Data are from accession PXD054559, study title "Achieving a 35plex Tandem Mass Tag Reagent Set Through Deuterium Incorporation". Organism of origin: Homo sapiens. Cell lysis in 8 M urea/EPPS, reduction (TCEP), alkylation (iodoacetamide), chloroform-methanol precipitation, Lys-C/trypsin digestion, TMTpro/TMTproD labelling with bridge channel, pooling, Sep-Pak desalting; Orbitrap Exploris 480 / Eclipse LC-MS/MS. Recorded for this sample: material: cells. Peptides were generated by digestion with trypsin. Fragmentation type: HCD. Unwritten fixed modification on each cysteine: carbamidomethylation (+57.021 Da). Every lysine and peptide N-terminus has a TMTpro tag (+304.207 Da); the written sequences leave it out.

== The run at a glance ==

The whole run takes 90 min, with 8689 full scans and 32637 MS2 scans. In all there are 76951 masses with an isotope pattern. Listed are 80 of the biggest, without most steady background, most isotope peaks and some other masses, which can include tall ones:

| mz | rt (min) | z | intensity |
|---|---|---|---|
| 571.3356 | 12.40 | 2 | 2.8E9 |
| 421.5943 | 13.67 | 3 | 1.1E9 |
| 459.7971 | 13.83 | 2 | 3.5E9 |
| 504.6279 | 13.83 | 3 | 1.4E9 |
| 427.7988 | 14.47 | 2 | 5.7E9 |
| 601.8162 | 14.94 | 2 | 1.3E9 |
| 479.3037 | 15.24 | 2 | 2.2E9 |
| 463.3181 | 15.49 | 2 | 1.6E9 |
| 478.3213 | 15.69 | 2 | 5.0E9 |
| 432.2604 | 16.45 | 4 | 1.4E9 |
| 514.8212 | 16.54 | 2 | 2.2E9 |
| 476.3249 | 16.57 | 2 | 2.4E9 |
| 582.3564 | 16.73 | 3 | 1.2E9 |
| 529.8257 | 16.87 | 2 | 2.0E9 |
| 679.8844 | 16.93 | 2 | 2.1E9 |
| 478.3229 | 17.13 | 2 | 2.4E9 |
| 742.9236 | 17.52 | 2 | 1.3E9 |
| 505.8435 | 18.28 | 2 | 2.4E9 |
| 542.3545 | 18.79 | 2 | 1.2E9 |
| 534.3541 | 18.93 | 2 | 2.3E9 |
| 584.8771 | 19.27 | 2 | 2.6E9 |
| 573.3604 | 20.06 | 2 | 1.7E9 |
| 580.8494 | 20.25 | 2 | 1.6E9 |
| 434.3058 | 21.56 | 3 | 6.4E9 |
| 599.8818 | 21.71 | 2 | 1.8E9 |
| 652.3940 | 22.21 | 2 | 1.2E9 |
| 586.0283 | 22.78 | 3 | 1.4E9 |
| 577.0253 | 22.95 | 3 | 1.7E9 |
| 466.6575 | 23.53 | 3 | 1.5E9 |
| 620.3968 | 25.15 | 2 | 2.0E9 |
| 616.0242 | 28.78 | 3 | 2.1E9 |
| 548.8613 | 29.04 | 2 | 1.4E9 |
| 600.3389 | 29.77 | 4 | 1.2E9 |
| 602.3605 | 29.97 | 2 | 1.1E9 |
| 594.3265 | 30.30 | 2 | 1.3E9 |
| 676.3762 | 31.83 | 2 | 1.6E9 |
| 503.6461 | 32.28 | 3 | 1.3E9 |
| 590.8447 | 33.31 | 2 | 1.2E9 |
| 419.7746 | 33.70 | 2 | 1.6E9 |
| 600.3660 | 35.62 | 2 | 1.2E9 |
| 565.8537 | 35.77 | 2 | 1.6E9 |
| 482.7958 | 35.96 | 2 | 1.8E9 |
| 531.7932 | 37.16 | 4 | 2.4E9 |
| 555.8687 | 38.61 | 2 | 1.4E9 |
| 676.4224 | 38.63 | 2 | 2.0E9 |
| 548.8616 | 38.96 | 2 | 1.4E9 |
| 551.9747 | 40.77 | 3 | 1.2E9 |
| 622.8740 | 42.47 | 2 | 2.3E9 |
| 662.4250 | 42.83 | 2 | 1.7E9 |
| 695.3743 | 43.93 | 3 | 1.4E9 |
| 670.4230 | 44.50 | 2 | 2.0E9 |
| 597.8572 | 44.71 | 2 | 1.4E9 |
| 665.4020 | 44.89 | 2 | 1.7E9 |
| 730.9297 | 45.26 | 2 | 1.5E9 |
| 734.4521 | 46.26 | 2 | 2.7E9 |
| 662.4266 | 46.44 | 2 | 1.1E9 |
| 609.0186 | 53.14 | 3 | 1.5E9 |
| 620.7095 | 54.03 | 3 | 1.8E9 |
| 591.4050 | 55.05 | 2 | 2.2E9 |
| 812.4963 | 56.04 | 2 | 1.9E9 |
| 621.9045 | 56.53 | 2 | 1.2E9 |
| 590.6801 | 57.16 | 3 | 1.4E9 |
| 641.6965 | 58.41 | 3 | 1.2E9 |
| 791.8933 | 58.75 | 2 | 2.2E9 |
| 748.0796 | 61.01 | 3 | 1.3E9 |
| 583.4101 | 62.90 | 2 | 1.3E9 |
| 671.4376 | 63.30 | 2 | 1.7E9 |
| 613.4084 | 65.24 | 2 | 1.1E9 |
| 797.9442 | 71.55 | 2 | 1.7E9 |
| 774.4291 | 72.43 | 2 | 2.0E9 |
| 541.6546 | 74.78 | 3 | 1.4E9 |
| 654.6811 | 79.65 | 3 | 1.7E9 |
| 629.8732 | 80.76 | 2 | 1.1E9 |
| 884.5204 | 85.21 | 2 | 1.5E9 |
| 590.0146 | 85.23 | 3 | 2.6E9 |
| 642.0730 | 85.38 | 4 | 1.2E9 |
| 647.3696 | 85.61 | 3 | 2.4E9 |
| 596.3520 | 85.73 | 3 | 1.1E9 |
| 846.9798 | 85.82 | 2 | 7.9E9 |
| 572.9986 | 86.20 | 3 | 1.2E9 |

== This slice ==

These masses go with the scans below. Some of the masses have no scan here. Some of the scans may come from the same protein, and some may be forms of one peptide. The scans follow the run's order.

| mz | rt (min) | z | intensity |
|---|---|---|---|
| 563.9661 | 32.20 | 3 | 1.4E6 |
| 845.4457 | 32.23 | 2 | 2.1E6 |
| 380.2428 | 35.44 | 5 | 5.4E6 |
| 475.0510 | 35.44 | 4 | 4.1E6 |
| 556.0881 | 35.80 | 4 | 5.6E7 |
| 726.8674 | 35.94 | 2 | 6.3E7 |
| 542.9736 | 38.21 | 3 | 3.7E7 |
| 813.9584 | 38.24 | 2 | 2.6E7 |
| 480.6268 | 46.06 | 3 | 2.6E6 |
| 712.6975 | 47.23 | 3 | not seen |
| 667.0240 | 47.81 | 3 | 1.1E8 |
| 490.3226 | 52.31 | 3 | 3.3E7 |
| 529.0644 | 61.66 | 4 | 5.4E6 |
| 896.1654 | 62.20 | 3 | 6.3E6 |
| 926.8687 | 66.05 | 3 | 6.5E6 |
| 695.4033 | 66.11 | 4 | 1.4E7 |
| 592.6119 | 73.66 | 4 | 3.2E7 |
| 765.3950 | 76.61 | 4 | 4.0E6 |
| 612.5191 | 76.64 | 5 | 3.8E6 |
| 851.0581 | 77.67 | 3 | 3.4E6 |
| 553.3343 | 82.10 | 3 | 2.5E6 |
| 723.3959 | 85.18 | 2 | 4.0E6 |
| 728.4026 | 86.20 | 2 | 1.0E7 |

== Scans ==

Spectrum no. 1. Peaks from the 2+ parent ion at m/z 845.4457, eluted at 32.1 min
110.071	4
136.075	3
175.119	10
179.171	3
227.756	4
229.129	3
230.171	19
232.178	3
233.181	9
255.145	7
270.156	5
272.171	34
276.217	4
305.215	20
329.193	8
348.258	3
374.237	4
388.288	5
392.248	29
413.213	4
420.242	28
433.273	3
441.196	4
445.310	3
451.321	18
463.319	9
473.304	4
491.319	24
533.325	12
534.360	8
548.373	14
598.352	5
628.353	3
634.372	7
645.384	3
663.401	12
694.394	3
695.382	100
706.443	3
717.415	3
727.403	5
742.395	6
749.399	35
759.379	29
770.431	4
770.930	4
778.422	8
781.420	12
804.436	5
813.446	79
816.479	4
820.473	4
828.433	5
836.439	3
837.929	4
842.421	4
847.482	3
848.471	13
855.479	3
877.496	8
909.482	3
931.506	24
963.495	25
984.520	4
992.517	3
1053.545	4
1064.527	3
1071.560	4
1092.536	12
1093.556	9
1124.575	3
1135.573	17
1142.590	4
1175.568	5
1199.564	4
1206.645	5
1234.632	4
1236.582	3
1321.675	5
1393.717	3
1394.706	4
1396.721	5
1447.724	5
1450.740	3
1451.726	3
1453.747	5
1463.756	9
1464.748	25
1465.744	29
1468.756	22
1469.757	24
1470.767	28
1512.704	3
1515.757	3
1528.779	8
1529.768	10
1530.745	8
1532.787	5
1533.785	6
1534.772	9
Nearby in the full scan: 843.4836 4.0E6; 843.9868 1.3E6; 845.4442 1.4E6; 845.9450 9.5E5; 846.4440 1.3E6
Fragment annotation: cleaved tag at 305.22, a1 at 392.25, b1 at 420.24, y1 at 451.32, b2 at 533.33, y2-CH4SO at 534.36, y2 at 598.35, b3 at 634.37, y3-CH4SO at 663.40, y3 at 727.40, b4 at 749.40, y4-CH4SO at 778.42, precursor-CH4SO 2+ at 813.45, a5 at 820.47, precursor-H2O 2+ at 836.44, y4 at 842.42, b5 at 848.47, y5-CH4SO at 877.50, b6 at 963.50, y6-CH4SO at 992.52, b7 at 1092.54, b8-CH4SO at 1175.57, y8-CH4SO at 1206.65
Match: DITDVDEM(ox)K, confident
Source protein: RAD50-interacting protein 1 (RINT1, Q6NUQ1)

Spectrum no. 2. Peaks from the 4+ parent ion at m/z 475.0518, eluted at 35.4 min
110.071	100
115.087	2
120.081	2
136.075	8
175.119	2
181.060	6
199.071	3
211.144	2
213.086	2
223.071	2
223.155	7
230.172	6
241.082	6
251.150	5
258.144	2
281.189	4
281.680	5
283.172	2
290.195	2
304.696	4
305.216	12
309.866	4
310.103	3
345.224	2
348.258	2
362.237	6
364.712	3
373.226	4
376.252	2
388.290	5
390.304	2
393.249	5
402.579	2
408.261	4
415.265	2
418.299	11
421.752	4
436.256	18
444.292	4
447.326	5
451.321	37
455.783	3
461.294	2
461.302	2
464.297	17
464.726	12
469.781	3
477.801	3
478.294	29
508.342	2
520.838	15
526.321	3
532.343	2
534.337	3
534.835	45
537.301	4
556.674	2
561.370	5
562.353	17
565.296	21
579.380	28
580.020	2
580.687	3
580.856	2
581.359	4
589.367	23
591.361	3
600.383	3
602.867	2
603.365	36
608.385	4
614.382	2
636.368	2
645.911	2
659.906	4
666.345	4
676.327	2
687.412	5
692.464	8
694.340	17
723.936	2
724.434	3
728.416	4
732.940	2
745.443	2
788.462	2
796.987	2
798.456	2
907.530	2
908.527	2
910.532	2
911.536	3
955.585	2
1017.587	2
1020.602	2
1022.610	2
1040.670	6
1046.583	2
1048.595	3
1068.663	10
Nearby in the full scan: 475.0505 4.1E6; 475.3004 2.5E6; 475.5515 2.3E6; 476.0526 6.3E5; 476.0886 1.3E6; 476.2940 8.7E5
Fragment annotation: imm. H at 110.07, imm. F at 120.08, internal-PL at 211.14, internal-LH-CO at 223.16, internal-LH at 251.15, y2-NH3 2+ at 281.68, y2 2+ at 290.20, b2 2+ at 304.70, cleaved tag at 305.22, b3-NH3 2+ at 364.71, b3 2+ at 373.23, b7 3+ at 402.58, y4 2+ at 415.27, b4 2+ at 421.75, y1 at 451.32, b5-NH3 2+ at 469.78, b5 2+ at 478.29, b6-NH3 2+ at 526.32, b6 2+ at 534.84, y2-H2O at 561.37, y2-NH3 at 562.35, y2 at 579.38, b2-NH3 at 591.36, b7 2+ at 603.37, b2 at 608.39, b8 2+ at 659.91, y3 at 692.46, b9 2+ at 723.94, b9 2+ 13C at 724.43, b3-NH3 at 728.42, b3 at 745.44, b5 at 955.59, a6 at 1040.67, b6 at 1068.66
Match: FRHPLLHIQK, confident
Source protein: Endoplasmic reticulum resident protein 44 (ERP44, Q9BS26)

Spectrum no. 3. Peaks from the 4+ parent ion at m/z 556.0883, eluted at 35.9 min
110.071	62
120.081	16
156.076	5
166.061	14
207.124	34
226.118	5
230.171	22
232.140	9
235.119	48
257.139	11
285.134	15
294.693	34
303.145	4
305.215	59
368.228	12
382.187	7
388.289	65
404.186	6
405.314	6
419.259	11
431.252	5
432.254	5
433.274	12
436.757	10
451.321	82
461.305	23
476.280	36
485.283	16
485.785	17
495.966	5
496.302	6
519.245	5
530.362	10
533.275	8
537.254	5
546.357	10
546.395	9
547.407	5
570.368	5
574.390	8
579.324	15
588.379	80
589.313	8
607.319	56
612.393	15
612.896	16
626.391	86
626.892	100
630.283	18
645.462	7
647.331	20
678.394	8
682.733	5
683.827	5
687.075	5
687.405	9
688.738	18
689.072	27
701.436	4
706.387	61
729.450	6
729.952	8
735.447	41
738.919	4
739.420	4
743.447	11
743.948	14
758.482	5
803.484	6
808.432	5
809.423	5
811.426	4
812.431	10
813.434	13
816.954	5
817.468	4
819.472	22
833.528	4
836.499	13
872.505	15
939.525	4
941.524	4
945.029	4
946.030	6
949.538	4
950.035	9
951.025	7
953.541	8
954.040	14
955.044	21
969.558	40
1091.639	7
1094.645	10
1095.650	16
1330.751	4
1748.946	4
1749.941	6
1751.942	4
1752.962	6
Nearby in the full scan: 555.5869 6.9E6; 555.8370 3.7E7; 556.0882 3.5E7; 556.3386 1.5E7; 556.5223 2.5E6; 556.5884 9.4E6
Fragment annotation: imm. H at 110.07, imm. F at 120.08, internal-PH-CO at 207.12, internal-PH at 235.12, internal-HF-CO at 257.14, internal-HF at 285.13, y2 2+ at 294.69, cleaved tag at 305.22, y3 2+ at 368.23, internal-PHF at 382.19, b1 at 419.26, y4 2+ at 436.76, y1 at 451.32, b2 at 476.28, y5 2+ at 485.28, y5 2+ 13C at 485.79, b8 3+ at 495.97, b8 3+ 13C at 496.30, internal-PHFH at 519.25, internal-KP at 530.36, internal-LK at 546.40, y2-H2O at 570.37, a3 at 579.32, y2 at 588.38, b3-H2O at 589.31, b3 at 607.32, b6 2+ at 626.39, b6 2+ 13C at 626.89, internal-VLK at 645.46, a4 at 678.39, y6 2+ at 701.44, b4 at 706.39, y3 at 735.45, b8 2+ at 743.45, b8 2+ 13C at 743.95, b5 at 819.47, y4 at 872.51, y5 at 969.56
Match: NGMVLKPHFHK picked at isotope +1, confident
Source protein: Large ribosomal subunit protein eL13 (RPL13, P26373)

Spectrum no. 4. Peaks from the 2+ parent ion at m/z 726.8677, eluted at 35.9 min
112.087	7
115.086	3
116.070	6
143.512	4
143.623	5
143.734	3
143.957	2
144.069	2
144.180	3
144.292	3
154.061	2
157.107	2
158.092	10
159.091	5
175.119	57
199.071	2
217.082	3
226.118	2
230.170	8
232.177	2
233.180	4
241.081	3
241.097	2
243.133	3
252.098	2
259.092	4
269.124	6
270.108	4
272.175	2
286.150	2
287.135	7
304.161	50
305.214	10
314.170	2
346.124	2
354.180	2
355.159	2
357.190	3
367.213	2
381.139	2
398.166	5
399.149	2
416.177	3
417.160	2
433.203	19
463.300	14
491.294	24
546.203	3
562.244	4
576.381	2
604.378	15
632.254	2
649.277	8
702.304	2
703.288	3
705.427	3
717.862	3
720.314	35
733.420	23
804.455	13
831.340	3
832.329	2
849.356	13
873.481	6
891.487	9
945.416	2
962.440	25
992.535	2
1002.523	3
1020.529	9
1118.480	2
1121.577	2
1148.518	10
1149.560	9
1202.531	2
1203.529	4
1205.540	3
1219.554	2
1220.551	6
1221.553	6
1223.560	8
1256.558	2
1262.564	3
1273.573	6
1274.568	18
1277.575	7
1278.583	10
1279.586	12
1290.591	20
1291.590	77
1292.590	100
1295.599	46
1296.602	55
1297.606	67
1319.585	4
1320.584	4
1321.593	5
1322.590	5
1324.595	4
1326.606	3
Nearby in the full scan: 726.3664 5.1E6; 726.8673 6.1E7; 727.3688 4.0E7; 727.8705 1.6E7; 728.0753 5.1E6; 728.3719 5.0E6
Fragment annotation: imm. R-NH3 at 112.09, y1-H2O at 157.11, y1-NH3 at 158.09, imm. W at 159.09, y1 at 175.12, y2-H2O at 286.15, y2-NH3 at 287.14, y2 at 304.16, cleaved tag at 305.21, internal-LEA at 314.17, internal-SEE at 346.12, y3-NH3 at 416.18, internal-EASE at 417.16, y3 at 433.20, a1 at 463.30, b1 at 491.29, y4 at 562.24, a2 at 576.38, b2 at 604.38, y5-NH3 at 632.25, y5 at 649.28, y6-H2O at 702.30, y6-NH3 at 703.29, a3 at 705.43, precursor-H2O 2+ at 717.86, y6 at 720.31, b3 at 733.42, b4 at 804.46, y7-H2O at 831.34, y7-NH3 at 832.33, y7 at 849.36, b5-H2O at 873.48, b5 at 891.49, y8-NH3 at 945.42, y8 at 962.44, a6 at 992.54, b6-H2O at 1002.52, b6 at 1020.53
Match: WLEASEEER, confident
Source protein: Ribosome biogenesis protein BOP1 (BOP1, Q14137)

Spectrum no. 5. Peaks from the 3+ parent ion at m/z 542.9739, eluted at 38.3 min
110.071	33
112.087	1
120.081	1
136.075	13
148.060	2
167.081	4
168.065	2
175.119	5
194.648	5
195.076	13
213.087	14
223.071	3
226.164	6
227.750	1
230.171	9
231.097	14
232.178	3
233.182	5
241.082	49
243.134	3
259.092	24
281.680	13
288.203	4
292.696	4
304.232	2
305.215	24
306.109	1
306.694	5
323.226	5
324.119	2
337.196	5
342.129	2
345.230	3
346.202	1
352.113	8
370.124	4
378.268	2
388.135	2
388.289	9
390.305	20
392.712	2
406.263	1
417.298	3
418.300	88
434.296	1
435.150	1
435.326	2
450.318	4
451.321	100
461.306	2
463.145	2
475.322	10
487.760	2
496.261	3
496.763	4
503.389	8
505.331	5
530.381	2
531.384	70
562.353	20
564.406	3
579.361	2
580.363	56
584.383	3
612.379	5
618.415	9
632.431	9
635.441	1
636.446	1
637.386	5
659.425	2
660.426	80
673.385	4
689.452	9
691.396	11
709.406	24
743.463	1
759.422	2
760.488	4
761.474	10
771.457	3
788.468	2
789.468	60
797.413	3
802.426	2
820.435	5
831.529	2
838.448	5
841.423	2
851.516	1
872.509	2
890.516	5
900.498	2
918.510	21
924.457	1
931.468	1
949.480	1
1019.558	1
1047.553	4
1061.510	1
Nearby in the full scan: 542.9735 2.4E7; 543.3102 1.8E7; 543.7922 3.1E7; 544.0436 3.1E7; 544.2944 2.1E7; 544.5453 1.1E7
Fragment annotation: y1 2+ at 226.16, internal-EE-CO at 231.10, internal-EE-H2O at 241.08, internal-IE at 243.13, internal-EE at 259.09, y2-H2O 2+ at 281.68, cleaved tag at 305.22, y3-H2O 2+ at 346.20, internal-EEE-H2O at 370.12, internal-EEE at 388.14, a1 at 390.31, b1 at 418.30, y1-NH3 at 434.30, y1 at 451.32, a2 at 503.39, b2 at 531.38, y2-H2O at 562.35, y2 at 580.36, a3 at 632.43, b3 at 660.43, y3-H2O at 691.40, y3 at 709.41, a4 at 761.47, b4-H2O at 771.46, b4 at 789.47, y4-H2O at 820.44, y4 at 838.45, a5 at 890.52, b5-H2O at 900.50, b5 at 918.51, y5-H2O at 949.48, a6 at 1019.56, b6 at 1047.55
Match: LIEEEEEK, probable; LLEEEEEK, unlikely
Source protein: Nucleolar protein 10 (NOL10, Q9BSC4) (or a close relative)

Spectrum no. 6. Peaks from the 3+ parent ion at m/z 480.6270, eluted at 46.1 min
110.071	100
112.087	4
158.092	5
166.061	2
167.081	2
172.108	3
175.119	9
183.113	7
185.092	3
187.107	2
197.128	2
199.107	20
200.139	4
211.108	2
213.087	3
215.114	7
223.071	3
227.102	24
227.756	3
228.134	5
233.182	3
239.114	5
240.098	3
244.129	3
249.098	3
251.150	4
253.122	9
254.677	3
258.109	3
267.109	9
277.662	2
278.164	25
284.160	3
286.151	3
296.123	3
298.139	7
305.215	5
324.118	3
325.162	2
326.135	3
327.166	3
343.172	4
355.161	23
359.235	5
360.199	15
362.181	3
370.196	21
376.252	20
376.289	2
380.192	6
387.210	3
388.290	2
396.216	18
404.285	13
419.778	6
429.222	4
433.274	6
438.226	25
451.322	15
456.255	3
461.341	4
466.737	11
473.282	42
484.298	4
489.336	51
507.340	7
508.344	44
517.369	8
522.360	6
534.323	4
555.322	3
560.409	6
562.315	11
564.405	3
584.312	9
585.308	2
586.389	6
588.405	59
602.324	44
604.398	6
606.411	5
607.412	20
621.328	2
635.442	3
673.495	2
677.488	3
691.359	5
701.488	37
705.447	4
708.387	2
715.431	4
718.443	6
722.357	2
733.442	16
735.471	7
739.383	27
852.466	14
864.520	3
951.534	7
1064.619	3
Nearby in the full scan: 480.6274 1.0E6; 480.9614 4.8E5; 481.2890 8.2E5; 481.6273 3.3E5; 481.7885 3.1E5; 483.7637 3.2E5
Fragment annotation: imm. H at 110.07, imm. R-NH3 at 112.09, y1-NH3 at 158.09, y1 at 175.12, y2-NH3 at 215.11, internal-HE-CO at 239.11, internal-HE-H2O at 249.10, internal-LH at 251.15, internal-HE at 267.11, y3-NH3 at 286.15, cleaved tag at 305.22, y4-NH3 at 343.17, y4 at 360.20, internal-LHE-H2O at 362.18, y7 2+ at 370.20, b1 at 376.25, internal-LHE at 380.19, b5 2+ at 419.78, y5-NH3 at 456.26, a2 at 461.34, y5 at 473.28, b6 2+ at 484.30, b2 at 489.34, a3 at 560.41, y6-H2O at 584.31, b3 at 588.41, y6 at 602.32, a4 at 673.50, b4 at 701.49, y7-NH3 at 722.36, y7 at 739.38, y8 at 852.47, y9 at 951.53, y10 at 1064.62
Match: ALVLHELGAGR, confident
Source protein: Thymidine phosphorylase (TYMP, P19971)

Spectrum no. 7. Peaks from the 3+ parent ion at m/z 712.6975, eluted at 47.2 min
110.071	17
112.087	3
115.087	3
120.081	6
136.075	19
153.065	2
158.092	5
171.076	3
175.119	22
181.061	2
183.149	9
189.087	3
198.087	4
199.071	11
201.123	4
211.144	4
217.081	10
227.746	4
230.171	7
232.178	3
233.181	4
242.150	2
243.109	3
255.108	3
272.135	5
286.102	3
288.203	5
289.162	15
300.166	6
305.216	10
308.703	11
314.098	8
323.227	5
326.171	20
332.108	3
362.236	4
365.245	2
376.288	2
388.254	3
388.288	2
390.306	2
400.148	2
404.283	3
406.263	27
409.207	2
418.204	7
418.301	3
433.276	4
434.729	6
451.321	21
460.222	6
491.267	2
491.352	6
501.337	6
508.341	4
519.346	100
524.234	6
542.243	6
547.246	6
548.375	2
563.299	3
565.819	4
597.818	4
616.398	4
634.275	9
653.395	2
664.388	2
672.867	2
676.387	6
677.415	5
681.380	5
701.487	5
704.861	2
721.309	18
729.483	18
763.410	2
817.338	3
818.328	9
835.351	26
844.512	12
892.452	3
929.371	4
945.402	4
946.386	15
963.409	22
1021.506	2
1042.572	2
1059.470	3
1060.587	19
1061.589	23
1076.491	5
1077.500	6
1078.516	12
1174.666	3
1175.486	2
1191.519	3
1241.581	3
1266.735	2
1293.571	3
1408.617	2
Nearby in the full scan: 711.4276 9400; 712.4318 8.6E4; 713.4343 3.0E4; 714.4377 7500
Fragment annotation: imm. R-NH3 at 112.09, y1-NH3 at 158.09, y1 at 175.12, internal-LP-CO at 183.15, internal-DT-CO at 189.09, internal-DT-H2O at 199.07, internal-LP at 211.14, internal-DT at 217.08, internal-IQ at 242.15, internal-QN at 243.11, y2-NH3 at 272.14, y2 at 289.16, cleaved tag at 305.22, internal-DTD-H2O at 314.10, internal-PID at 326.17, internal-DTD at 332.11, b1 at 406.26, y3 at 418.20, a2 at 491.35, b2-H2O at 501.34, b2 at 519.35, internal-PIDTD at 542.24, y4 at 547.25, b3 at 616.40, y5 at 634.28, a4 at 701.49, y6 at 721.31, b4 at 729.48, y7-H2O at 817.34, y7-NH3 at 818.33, y7 at 835.35, b5 at 844.51, y8-H2O at 945.40, y8-NH3 at 946.39, y8 at 963.41, b7-H2O at 1042.57, y9-NH3 at 1059.47, b7 at 1060.59, b7 13C at 1061.59, y9 at 1076.49, y9 13C at 1077.50, y10 at 1191.52
Match: TLPIDTDIQNSSEENR, confident
Source protein: Spindle and centriole-associated protein 1 (SPICE1, Q8N0Z3)

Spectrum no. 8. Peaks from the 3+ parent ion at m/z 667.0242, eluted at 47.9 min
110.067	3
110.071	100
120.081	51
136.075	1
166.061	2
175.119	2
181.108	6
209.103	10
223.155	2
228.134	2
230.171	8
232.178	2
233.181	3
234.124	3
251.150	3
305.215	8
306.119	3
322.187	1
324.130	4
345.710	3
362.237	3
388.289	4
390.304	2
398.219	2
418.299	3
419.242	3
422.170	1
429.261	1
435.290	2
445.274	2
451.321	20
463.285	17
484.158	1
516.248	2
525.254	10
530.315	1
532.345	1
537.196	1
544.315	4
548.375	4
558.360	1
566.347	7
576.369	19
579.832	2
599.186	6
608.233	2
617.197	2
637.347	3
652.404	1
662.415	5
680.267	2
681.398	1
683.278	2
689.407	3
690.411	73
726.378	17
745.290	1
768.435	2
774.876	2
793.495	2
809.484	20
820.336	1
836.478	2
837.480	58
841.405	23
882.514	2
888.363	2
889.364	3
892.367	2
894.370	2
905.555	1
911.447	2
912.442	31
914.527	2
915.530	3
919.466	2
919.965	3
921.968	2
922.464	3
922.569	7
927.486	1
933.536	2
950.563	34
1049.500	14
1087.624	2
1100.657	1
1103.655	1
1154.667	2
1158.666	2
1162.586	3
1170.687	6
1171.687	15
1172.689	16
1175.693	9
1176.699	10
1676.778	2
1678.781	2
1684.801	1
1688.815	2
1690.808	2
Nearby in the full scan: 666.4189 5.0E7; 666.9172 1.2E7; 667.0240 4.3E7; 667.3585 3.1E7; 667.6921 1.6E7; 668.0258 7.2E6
Fragment annotation: imm. H at 110.07, imm. F at 120.08, internal-HA-CO at 181.11, internal-HA at 209.10, internal-LH-CO at 223.16, internal-IN at 228.13, internal-LH at 251.15, cleaved tag at 305.22, internal-LHA at 322.19, internal-HAD at 324.13, b1 at 362.24, internal-FLH at 398.22, a2 at 435.29, b2-H2O at 445.27, y1 at 451.32, b2 at 463.29, internal-HADC at 484.16, y6-H2O 2+ at 516.25, y6 2+ at 525.25, b7 2+ at 544.32, a3 at 548.38, b3-H2O at 558.36, y2 at 566.35, b3 at 576.37, b8 2+ at 579.83, b9 2+ at 637.35, a4 at 662.42, b4 at 690.41, y3 at 726.38, b11 2+ at 774.88, a5 at 809.48, b5 at 837.48, y4 at 841.41, y5 at 912.44, a6 at 922.57, b6-NH3 at 933.54, b6 at 950.56, y6 at 1049.50, b7 at 1087.62, b8 at 1158.67, y7 at 1162.59
Match: GTINFLHADCDK, confident
Source protein: Endoplasmic reticulum resident protein 44 (ERP44, Q9BS26)

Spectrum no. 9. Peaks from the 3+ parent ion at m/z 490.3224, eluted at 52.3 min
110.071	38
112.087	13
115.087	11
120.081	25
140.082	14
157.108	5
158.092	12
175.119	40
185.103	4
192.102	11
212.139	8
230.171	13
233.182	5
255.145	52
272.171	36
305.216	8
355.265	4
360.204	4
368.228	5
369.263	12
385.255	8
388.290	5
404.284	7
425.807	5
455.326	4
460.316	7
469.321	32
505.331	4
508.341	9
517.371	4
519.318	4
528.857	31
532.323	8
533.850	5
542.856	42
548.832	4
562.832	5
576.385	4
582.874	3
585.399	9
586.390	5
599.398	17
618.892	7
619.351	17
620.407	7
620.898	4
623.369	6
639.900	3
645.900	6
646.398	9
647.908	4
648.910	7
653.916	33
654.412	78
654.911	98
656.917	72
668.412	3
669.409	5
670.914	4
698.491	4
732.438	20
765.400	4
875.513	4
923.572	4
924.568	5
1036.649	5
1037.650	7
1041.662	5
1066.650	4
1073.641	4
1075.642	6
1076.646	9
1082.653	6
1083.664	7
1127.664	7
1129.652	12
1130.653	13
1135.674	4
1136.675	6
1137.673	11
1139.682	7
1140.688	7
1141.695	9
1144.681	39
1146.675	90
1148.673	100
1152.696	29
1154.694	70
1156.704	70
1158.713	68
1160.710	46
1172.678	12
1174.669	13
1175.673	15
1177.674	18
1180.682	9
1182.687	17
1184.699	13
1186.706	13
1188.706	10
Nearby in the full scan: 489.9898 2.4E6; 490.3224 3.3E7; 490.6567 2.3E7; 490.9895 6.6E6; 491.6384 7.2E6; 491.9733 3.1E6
Fragment annotation: imm. R-NH3 at 112.09, imm. F at 120.08, y1-H2O at 157.11, y1-NH3 at 158.09, y1 at 175.12, y2-NH3 at 255.15, y2 at 272.17, cleaved tag at 305.22, y3-NH3 at 368.23, b1 2+ at 369.26, y3 at 385.26, b2 2+ at 425.81, b3-H2O 2+ at 460.32, b3 2+ at 469.32, y4 at 532.32, b4-H2O 2+ at 533.85, b4 2+ at 542.86, b5 2+ at 599.40, y5 at 619.35, y6 at 732.44
Match: KLSFLPR, confident
Source protein: Ribosome biogenesis protein BOP1 (BOP1, Q14137)

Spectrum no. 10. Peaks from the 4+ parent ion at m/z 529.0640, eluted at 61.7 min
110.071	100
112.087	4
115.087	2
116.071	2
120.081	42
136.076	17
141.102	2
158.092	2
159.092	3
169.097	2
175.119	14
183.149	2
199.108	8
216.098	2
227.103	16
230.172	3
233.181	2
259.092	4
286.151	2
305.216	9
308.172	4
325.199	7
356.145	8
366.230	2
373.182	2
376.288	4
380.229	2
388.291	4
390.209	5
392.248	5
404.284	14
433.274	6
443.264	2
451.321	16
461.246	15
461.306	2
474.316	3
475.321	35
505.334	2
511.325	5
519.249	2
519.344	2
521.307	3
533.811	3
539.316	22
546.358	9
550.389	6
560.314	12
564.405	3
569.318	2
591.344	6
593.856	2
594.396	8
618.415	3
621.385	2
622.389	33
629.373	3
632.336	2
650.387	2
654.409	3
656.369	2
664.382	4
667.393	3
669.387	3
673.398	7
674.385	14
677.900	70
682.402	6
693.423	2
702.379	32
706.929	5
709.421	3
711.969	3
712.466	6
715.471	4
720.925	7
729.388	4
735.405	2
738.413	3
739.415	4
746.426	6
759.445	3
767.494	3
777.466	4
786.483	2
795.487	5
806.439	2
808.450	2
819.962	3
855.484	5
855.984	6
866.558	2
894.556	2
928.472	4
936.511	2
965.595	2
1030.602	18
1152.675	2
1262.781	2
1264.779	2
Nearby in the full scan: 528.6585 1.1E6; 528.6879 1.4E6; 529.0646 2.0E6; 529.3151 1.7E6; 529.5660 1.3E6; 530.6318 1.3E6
Fragment annotation: imm. H at 110.07, imm. R-NH3 at 112.09, imm. F at 120.08, internal-PA-CO at 141.10, y1-NH3 at 158.09, internal-PA at 169.10, y1 at 175.12, internal-SQ at 216.10, y2-NH3 at 286.15, cleaved tag at 305.22, internal-PAR at 325.20, y3-NH3 at 373.18, a1 at 376.29, b4 2+ at 380.23, y3 at 390.21, b1 at 404.28, y4 at 461.25, b2 at 475.32, b7-NH3 2+ at 533.81, y5 at 560.31, internal-PARPF at 569.32, y10 2+ at 593.86, a3 at 594.40, b3 at 622.39, y11 2+ at 629.37, y6-NH3 at 656.37, b9 2+ at 664.38, y12-NH3 2+ at 669.39, y6 at 673.40, y12 2+ at 677.90, internal-PARPFL at 682.40, b10 2+ at 720.93, y13 2+ at 746.43, b4 at 759.45, b11 2+ at 777.47, y7 at 786.48, y14 2+ at 819.96, y15 2+ at 855.48, y15 2+ 13C at 855.98, y9 at 1030.60
Match: VAFHPARPFLLVASQR, confident
Source protein: Ribosome biogenesis protein BOP1 (BOP1, Q14137)

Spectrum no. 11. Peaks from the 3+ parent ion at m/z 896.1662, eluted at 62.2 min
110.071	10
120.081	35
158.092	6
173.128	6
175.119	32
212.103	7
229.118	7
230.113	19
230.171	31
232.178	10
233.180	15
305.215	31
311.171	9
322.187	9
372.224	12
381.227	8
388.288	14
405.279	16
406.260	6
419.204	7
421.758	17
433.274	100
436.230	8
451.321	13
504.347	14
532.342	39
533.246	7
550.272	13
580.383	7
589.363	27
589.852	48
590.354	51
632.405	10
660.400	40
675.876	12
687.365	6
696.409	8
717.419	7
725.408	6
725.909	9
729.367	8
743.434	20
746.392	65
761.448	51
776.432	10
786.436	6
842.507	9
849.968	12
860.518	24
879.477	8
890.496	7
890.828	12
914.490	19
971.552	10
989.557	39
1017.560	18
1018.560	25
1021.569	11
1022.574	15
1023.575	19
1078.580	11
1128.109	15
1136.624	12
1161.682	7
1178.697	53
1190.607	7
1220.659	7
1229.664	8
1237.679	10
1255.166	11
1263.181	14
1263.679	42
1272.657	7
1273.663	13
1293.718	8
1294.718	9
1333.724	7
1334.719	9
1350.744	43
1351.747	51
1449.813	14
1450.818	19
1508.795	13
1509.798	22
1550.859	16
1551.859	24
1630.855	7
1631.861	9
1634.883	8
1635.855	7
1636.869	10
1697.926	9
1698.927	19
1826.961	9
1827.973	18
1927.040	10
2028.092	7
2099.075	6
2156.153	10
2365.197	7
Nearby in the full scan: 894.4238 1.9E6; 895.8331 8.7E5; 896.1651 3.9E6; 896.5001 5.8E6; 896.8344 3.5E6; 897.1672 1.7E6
Fragment annotation: imm. F at 120.08, y1-NH3 at 158.09, y1 at 175.12, internal-GAT-H2O at 212.10, internal-VE at 229.12, internal-GAT at 230.11, cleaved tag at 305.22, internal-PVN at 311.17, y2 at 322.19, a1 at 405.28, y3-NH3 at 419.20, b1 at 433.27, y3 at 436.23, a2 at 504.35, b2 at 532.34, y4-NH3 at 533.25, y4 at 550.27, b3 at 589.36, y7 2+ at 589.85, y7 2+ 13C at 590.35, a4 at 632.41, b4 at 660.40, y9 2+ at 675.88, y10 2+ at 725.41, y10 2+ 13C at 725.91, y6-NH3 at 729.37, b5-H2O at 743.43, y6 at 746.39, b5 at 761.45, b6-H2O at 842.51, b6 at 860.52, precursor-NH3 3+ at 890.50, precursor-NH3 3+ 13C at 890.83, b7-H2O at 971.55, b7 at 989.56, b8 at 1136.62, y7 at 1178.70, b9-NH3 at 1220.66, b9 at 1237.68, y8 at 1293.72, y8 13C at 1294.72, y9-NH3 at 1333.72, y9-NH3 13C at 1334.72, y9 at 1350.74, y9 13C at 1351.75, y10 at 1449.81, y10 13C at 1450.82, b12 at 1508.80, b12 13C at 1509.80, y11 at 1550.86, y11 13C at 1551.86, y12 at 1697.93, y13 at 1826.96, y13 13C at 1827.97
Match: QVGATVEFTVGDKPVNNFR, confident
Source protein: Protein unc-119 homolog A (UNC119, Q13432)

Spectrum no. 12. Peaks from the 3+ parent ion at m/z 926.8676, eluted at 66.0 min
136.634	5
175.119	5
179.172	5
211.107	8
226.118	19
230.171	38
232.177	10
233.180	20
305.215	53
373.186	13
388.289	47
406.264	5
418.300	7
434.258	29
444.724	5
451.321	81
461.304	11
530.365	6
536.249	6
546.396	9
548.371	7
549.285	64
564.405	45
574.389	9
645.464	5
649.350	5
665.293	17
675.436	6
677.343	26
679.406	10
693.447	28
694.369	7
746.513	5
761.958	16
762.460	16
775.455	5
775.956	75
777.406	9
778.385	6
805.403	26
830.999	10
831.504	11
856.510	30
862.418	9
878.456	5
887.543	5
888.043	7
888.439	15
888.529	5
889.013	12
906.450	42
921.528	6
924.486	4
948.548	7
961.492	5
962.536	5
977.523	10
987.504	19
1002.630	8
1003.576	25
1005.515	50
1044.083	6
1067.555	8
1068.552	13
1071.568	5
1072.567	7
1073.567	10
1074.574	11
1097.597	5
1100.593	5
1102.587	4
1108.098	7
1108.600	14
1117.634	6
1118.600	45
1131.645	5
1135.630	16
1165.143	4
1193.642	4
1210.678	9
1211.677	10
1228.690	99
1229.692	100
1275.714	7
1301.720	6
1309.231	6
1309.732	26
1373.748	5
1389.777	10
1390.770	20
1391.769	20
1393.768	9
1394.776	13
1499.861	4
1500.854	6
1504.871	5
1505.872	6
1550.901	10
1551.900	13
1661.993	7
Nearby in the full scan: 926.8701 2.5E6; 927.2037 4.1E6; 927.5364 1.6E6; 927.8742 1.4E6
Fragment annotation: internal-PQ at 226.12, cleaved tag at 305.22, internal-PQF at 373.19, a1 at 406.26, b1 at 434.26, y1 at 451.32, internal-KP at 530.37, internal-PQFY at 536.25, y2-H2O at 546.40, b2 at 549.29, y2 at 564.41, internal-VLK at 645.46, a3 at 649.35, internal-PQFYE at 665.29, y3-H2O at 675.44, b3 at 677.34, y3 at 693.45, internal-TVLK at 746.51, b8 2+ at 775.96, a4 at 777.41, b4 at 805.40, y8 2+ at 831.00, y8 2+ 13C at 831.50, y4 at 856.51, a5 at 878.46, y9 2+ at 887.54, y9 2+ 13C at 888.04, b5-H2O at 888.44, b5 at 906.45, a6 at 977.52, b6-H2O at 987.50, y5 at 1003.58, b6 at 1005.52, b7-H2O at 1100.59, b13 2+ at 1108.10, b13 2+ 13C at 1108.60, b7 at 1118.60, y6 at 1131.65, y7-H2O at 1210.68, y7-H2O 13C at 1211.68, y7 at 1228.69, y7 13C at 1229.69, b8 at 1550.90, b8 13C at 1551.90
Match: EDQQTVLKPQFYEIK, confident
Source protein: Nucleolar protein 10 (NOL10, Q9BSC4)

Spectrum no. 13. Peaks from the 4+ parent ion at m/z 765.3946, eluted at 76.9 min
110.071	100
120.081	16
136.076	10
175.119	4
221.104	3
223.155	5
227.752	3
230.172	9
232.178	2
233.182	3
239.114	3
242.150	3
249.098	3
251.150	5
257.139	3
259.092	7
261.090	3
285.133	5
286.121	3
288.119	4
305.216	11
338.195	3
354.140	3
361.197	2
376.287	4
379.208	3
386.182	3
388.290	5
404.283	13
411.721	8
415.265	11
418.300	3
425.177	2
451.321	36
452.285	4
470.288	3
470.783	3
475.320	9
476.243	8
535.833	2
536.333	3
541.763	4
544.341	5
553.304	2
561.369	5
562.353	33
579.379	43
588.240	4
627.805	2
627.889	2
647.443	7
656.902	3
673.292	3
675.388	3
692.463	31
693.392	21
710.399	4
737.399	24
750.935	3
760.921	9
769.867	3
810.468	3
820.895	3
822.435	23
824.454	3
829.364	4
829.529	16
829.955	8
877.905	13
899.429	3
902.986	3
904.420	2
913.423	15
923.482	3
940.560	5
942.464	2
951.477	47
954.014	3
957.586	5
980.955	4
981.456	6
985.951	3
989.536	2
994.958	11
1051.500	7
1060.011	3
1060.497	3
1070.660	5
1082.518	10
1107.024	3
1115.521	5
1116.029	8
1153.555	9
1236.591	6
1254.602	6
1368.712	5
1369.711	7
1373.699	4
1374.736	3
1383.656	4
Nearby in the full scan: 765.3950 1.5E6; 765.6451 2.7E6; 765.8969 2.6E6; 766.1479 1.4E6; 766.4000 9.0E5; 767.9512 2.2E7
Fragment annotation: imm. H at 110.07, imm. F at 120.08, imm. Y at 136.08, internal-HT-H2O at 221.10, internal-HL-CO at 223.16, internal-HT at 239.11, internal-LQ at 242.15, internal-HL at 251.15, internal-FH-CO at 257.14, internal-EE at 259.09, internal-ME at 261.09, internal-FH at 285.13, internal-TDA at 288.12, cleaved tag at 305.22, internal-HTD at 354.14, a1 at 376.29, internal-LQH at 379.21, internal-TFH at 386.18, b1 at 404.28, y4 2+ at 415.27, internal-HTDA at 425.18, y1 at 451.32, y5-NH3 2+ at 470.78, b2 at 475.32, y6 2+ at 535.83, y6 2+ 13C at 536.33, b3-H2O at 544.34, y11 3+ at 553.30, y2-H2O at 561.37, b3 at 562.35, y2 at 579.38, b4-H2O at 675.39, y3 at 692.46, b4 at 693.39, y9 2+ at 710.40, y10 2+ at 760.92, b11 2+ at 769.87, b5 at 822.44, y4 at 829.53, b13 2+ at 877.91, y12 2+ at 902.99, b14-H2O 2+ at 904.42, b14 2+ at 913.42, a6 at 923.48, y5-NH3 at 940.56, b6 at 951.48, y5 at 957.59, b15-H2O 2+ at 985.95, b15 2+ at 994.96, b16 2+ at 1051.50, y6 at 1070.66, b7 at 1082.52, b17-NH3 2+ at 1107.02, b17 2+ at 1115.52, b17 2+ 13C at 1116.03, b8 at 1153.56, b9-H2O at 1236.59, b9 at 1254.60, b10-H2O at 1383.66
Match: VASMEEMATFHTDAYLQHLQK, confident
Source protein: Histone deacetylase 8 (HDAC8, Q9BY41)

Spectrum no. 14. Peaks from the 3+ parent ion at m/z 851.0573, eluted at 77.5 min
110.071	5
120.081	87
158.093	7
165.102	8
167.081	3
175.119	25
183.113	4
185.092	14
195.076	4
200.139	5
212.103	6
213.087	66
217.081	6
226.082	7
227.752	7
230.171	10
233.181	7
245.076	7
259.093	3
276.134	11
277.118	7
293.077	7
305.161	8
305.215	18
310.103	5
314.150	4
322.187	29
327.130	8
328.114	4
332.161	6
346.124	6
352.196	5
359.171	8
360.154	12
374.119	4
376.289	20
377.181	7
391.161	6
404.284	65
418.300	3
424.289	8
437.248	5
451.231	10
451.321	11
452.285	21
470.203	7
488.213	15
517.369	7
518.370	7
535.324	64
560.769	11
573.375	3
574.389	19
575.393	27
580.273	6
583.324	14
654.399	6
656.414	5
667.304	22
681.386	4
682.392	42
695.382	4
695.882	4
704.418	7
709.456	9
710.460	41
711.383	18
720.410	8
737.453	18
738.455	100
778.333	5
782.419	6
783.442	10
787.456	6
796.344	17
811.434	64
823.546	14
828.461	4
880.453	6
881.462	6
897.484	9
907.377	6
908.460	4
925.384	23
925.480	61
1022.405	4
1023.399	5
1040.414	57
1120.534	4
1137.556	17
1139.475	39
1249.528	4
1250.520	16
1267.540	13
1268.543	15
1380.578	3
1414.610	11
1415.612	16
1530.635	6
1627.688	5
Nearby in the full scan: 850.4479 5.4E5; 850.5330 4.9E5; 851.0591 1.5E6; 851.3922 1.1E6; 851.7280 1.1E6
Fragment annotation: imm. F at 120.08, y1-NH3 at 158.09, y1 at 175.12, internal-PD-CO at 185.09, internal-NP at 212.10, internal-PD at 213.09, internal-ES at 217.08, internal-DE at 245.08, internal-EE at 259.09, internal-FQ at 276.13, internal-FE at 277.12, y2-NH3 at 305.16, cleaved tag at 305.22, y2 at 322.19, internal-NPD at 327.13, internal-EES-H2O at 328.11, internal-EES at 346.12, internal-PDF at 360.15, internal-DEE at 374.12, a1 at 376.29, internal-FEN at 391.16, b1 at 404.28, y3 at 451.23, internal-FENP at 488.21, b2 at 535.32, y4 at 580.27, a3 at 654.40, y5 at 667.30, b3 at 682.39, y6-H2O at 778.33, a4 at 783.44, y6 at 796.34, b4 at 811.43, a5 at 897.48, y7-H2O at 907.38, b5-NH3 at 908.46, y7 at 925.38, b5 at 925.48, y8-H2O at 1022.41, y8-NH3 at 1023.40, y8 at 1040.41, b7-NH3 at 1120.53, b7 at 1137.56, y9 at 1139.48, y10-H2O at 1249.53, y10-NH3 at 1250.52, y10 at 1267.54, y10 13C at 1268.54, y11 at 1414.61, y11 13C at 1415.61
Match: VMFENPDFQVDEESEEFR, confident
Source protein: Nucleolar protein 10 (NOL10, Q9BSC4)

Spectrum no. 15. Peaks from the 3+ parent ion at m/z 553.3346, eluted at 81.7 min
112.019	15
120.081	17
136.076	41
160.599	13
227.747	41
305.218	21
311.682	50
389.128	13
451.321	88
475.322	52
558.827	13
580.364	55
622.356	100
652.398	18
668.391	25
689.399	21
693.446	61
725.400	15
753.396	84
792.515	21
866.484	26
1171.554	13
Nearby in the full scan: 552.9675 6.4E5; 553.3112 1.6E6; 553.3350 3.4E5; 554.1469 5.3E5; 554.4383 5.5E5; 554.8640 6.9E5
Fragment annotation: y1 at 451.32, b2 at 475.32, y2 at 580.36, b3 at 622.36, b4-CH4SO at 689.40, y3 at 693.45, a4 at 725.40, b4 at 753.40, y4 at 792.52, b5 at 866.48
Match: GLM(ox)MLVLEK, confident
Source protein: RAD50-interacting protein 1 (RINT1, Q6NUQ1)

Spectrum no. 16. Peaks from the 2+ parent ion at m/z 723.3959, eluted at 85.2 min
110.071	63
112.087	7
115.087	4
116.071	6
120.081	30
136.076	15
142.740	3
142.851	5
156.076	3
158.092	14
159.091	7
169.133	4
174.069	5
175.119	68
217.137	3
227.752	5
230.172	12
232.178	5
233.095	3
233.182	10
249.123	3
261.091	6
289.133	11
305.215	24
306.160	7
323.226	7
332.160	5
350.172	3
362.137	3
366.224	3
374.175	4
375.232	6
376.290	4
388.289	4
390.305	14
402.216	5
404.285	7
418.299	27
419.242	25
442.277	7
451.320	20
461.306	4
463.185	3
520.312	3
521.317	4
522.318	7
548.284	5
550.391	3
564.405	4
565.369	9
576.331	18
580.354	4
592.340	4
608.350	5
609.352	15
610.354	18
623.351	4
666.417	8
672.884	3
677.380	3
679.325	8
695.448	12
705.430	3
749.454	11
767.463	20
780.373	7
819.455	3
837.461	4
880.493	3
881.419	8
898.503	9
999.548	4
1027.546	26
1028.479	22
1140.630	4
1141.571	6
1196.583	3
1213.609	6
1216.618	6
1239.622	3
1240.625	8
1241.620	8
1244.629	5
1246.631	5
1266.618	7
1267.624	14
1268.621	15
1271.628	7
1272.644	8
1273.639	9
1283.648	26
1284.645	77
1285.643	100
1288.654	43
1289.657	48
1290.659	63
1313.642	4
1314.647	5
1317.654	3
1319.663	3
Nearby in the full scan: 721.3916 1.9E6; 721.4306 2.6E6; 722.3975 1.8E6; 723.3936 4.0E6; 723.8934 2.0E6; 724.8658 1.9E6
Fragment annotation: imm. R-NH3 at 112.09, imm. F at 120.08, y1-NH3 at 158.09, y1 at 175.12, y2-NH3 at 289.13, cleaved tag at 305.22, y2 at 306.16, internal-FTT-H2O at 332.16, internal-FTT at 350.17, internal-TME at 362.14, internal-MEL at 374.18, a1 at 390.31, y3-NH3 at 402.22, b1 at 418.30, y3 at 419.24, internal-TTME at 463.19, y4 at 548.28, b2 at 565.37, b3 at 666.42, y5 at 679.33, b4-H2O at 749.45, b4 at 767.46, y6 at 780.37, b5-H2O at 880.49, y7 at 881.42, b5 at 898.50, a6 at 999.55, b6 at 1027.55, y8 at 1028.48, b7 at 1140.63
Match: LFTTMELMR, confident
Source protein: 26S proteasome non-ATPase regulatory subunit 12 (PSMD12, O00232)

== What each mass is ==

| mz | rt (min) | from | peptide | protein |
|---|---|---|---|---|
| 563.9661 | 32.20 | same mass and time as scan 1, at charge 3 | DITDVDEM(ox)K | RINT1 |
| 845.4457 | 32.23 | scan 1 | DITDVDEM(ox)K | RINT1 |
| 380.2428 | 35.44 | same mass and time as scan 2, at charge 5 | FRHPLLHIQK | ERP44 |
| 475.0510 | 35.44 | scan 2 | FRHPLLHIQK | ERP44 |
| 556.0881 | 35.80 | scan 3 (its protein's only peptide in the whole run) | NGMVLKPHFHK picked at isotope +1 | RPL13 (rests on one peptide) |
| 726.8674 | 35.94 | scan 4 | WLEASEEER | BOP1 |
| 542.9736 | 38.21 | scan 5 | LIEEEEEK | NOL10 (or a close relative) |
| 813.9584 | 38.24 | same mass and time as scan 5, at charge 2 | LIEEEEEK | NOL10 (or a close relative) |
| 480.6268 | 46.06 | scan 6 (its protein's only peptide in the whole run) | ALVLHELGAGR | TYMP (rests on one peptide) |
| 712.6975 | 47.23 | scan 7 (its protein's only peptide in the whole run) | TLPIDTDIQNSSEENR | SPICE1 (rests on one peptide) |
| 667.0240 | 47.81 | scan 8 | GTINFLHADCDK | ERP44 |
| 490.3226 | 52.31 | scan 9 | KLSFLPR | BOP1 |
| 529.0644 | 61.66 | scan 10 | VAFHPARPFLLVASQR | BOP1 |
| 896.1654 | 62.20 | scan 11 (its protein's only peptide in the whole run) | QVGATVEFTVGDKPVNNFR | UNC119 (rests on one peptide) |
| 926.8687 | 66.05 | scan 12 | EDQQTVLKPQFYEIK | NOL10 |
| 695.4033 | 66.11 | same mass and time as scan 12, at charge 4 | EDQQTVLKPQFYEIK | NOL10 |
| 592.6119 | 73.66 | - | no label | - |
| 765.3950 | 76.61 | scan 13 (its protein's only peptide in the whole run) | VASMEEMATFHTDAYLQHLQK | HDAC8 (rests on one peptide) |
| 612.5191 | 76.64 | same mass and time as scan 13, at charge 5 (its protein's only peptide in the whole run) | VASMEEMATFHTDAYLQHLQK | HDAC8 (rests on one peptide) |
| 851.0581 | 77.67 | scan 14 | VMFENPDFQVDEESEEFR | NOL10 |
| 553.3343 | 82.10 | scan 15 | GLM(ox)MLVLEK | RINT1 |
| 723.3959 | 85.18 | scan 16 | LFTTMELMR | PSMD12 |
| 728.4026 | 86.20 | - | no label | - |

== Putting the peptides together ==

- Scans 1 and 15: 2 peptides of RAD50-interacting protein 1 (RINT1, Q6NUQ1). These scans cover residues 375-383 and 466-474 of its 792 residues.
- Scans 2 and 8: 2 peptides of Endoplasmic reticulum resident protein 44 (ERP44, Q9BS26). These scans cover residues 292-313 of its 406 residues.
- Scans 4, 9 and 10: 3 peptides of Ribosome biogenesis protein BOP1 (BOP1, Q14137). These scans cover residues 339-345, 515-523 and 585-600 of its 746 residues.
- Scans 5, 12 and 14: 3 peptides of Nucleolar protein 10 (NOL10, Q9BSC4). These scans cover residues 457-464, 487-504 and 582-596 of its 688 residues. 1 of the peptides could also come from a close relative.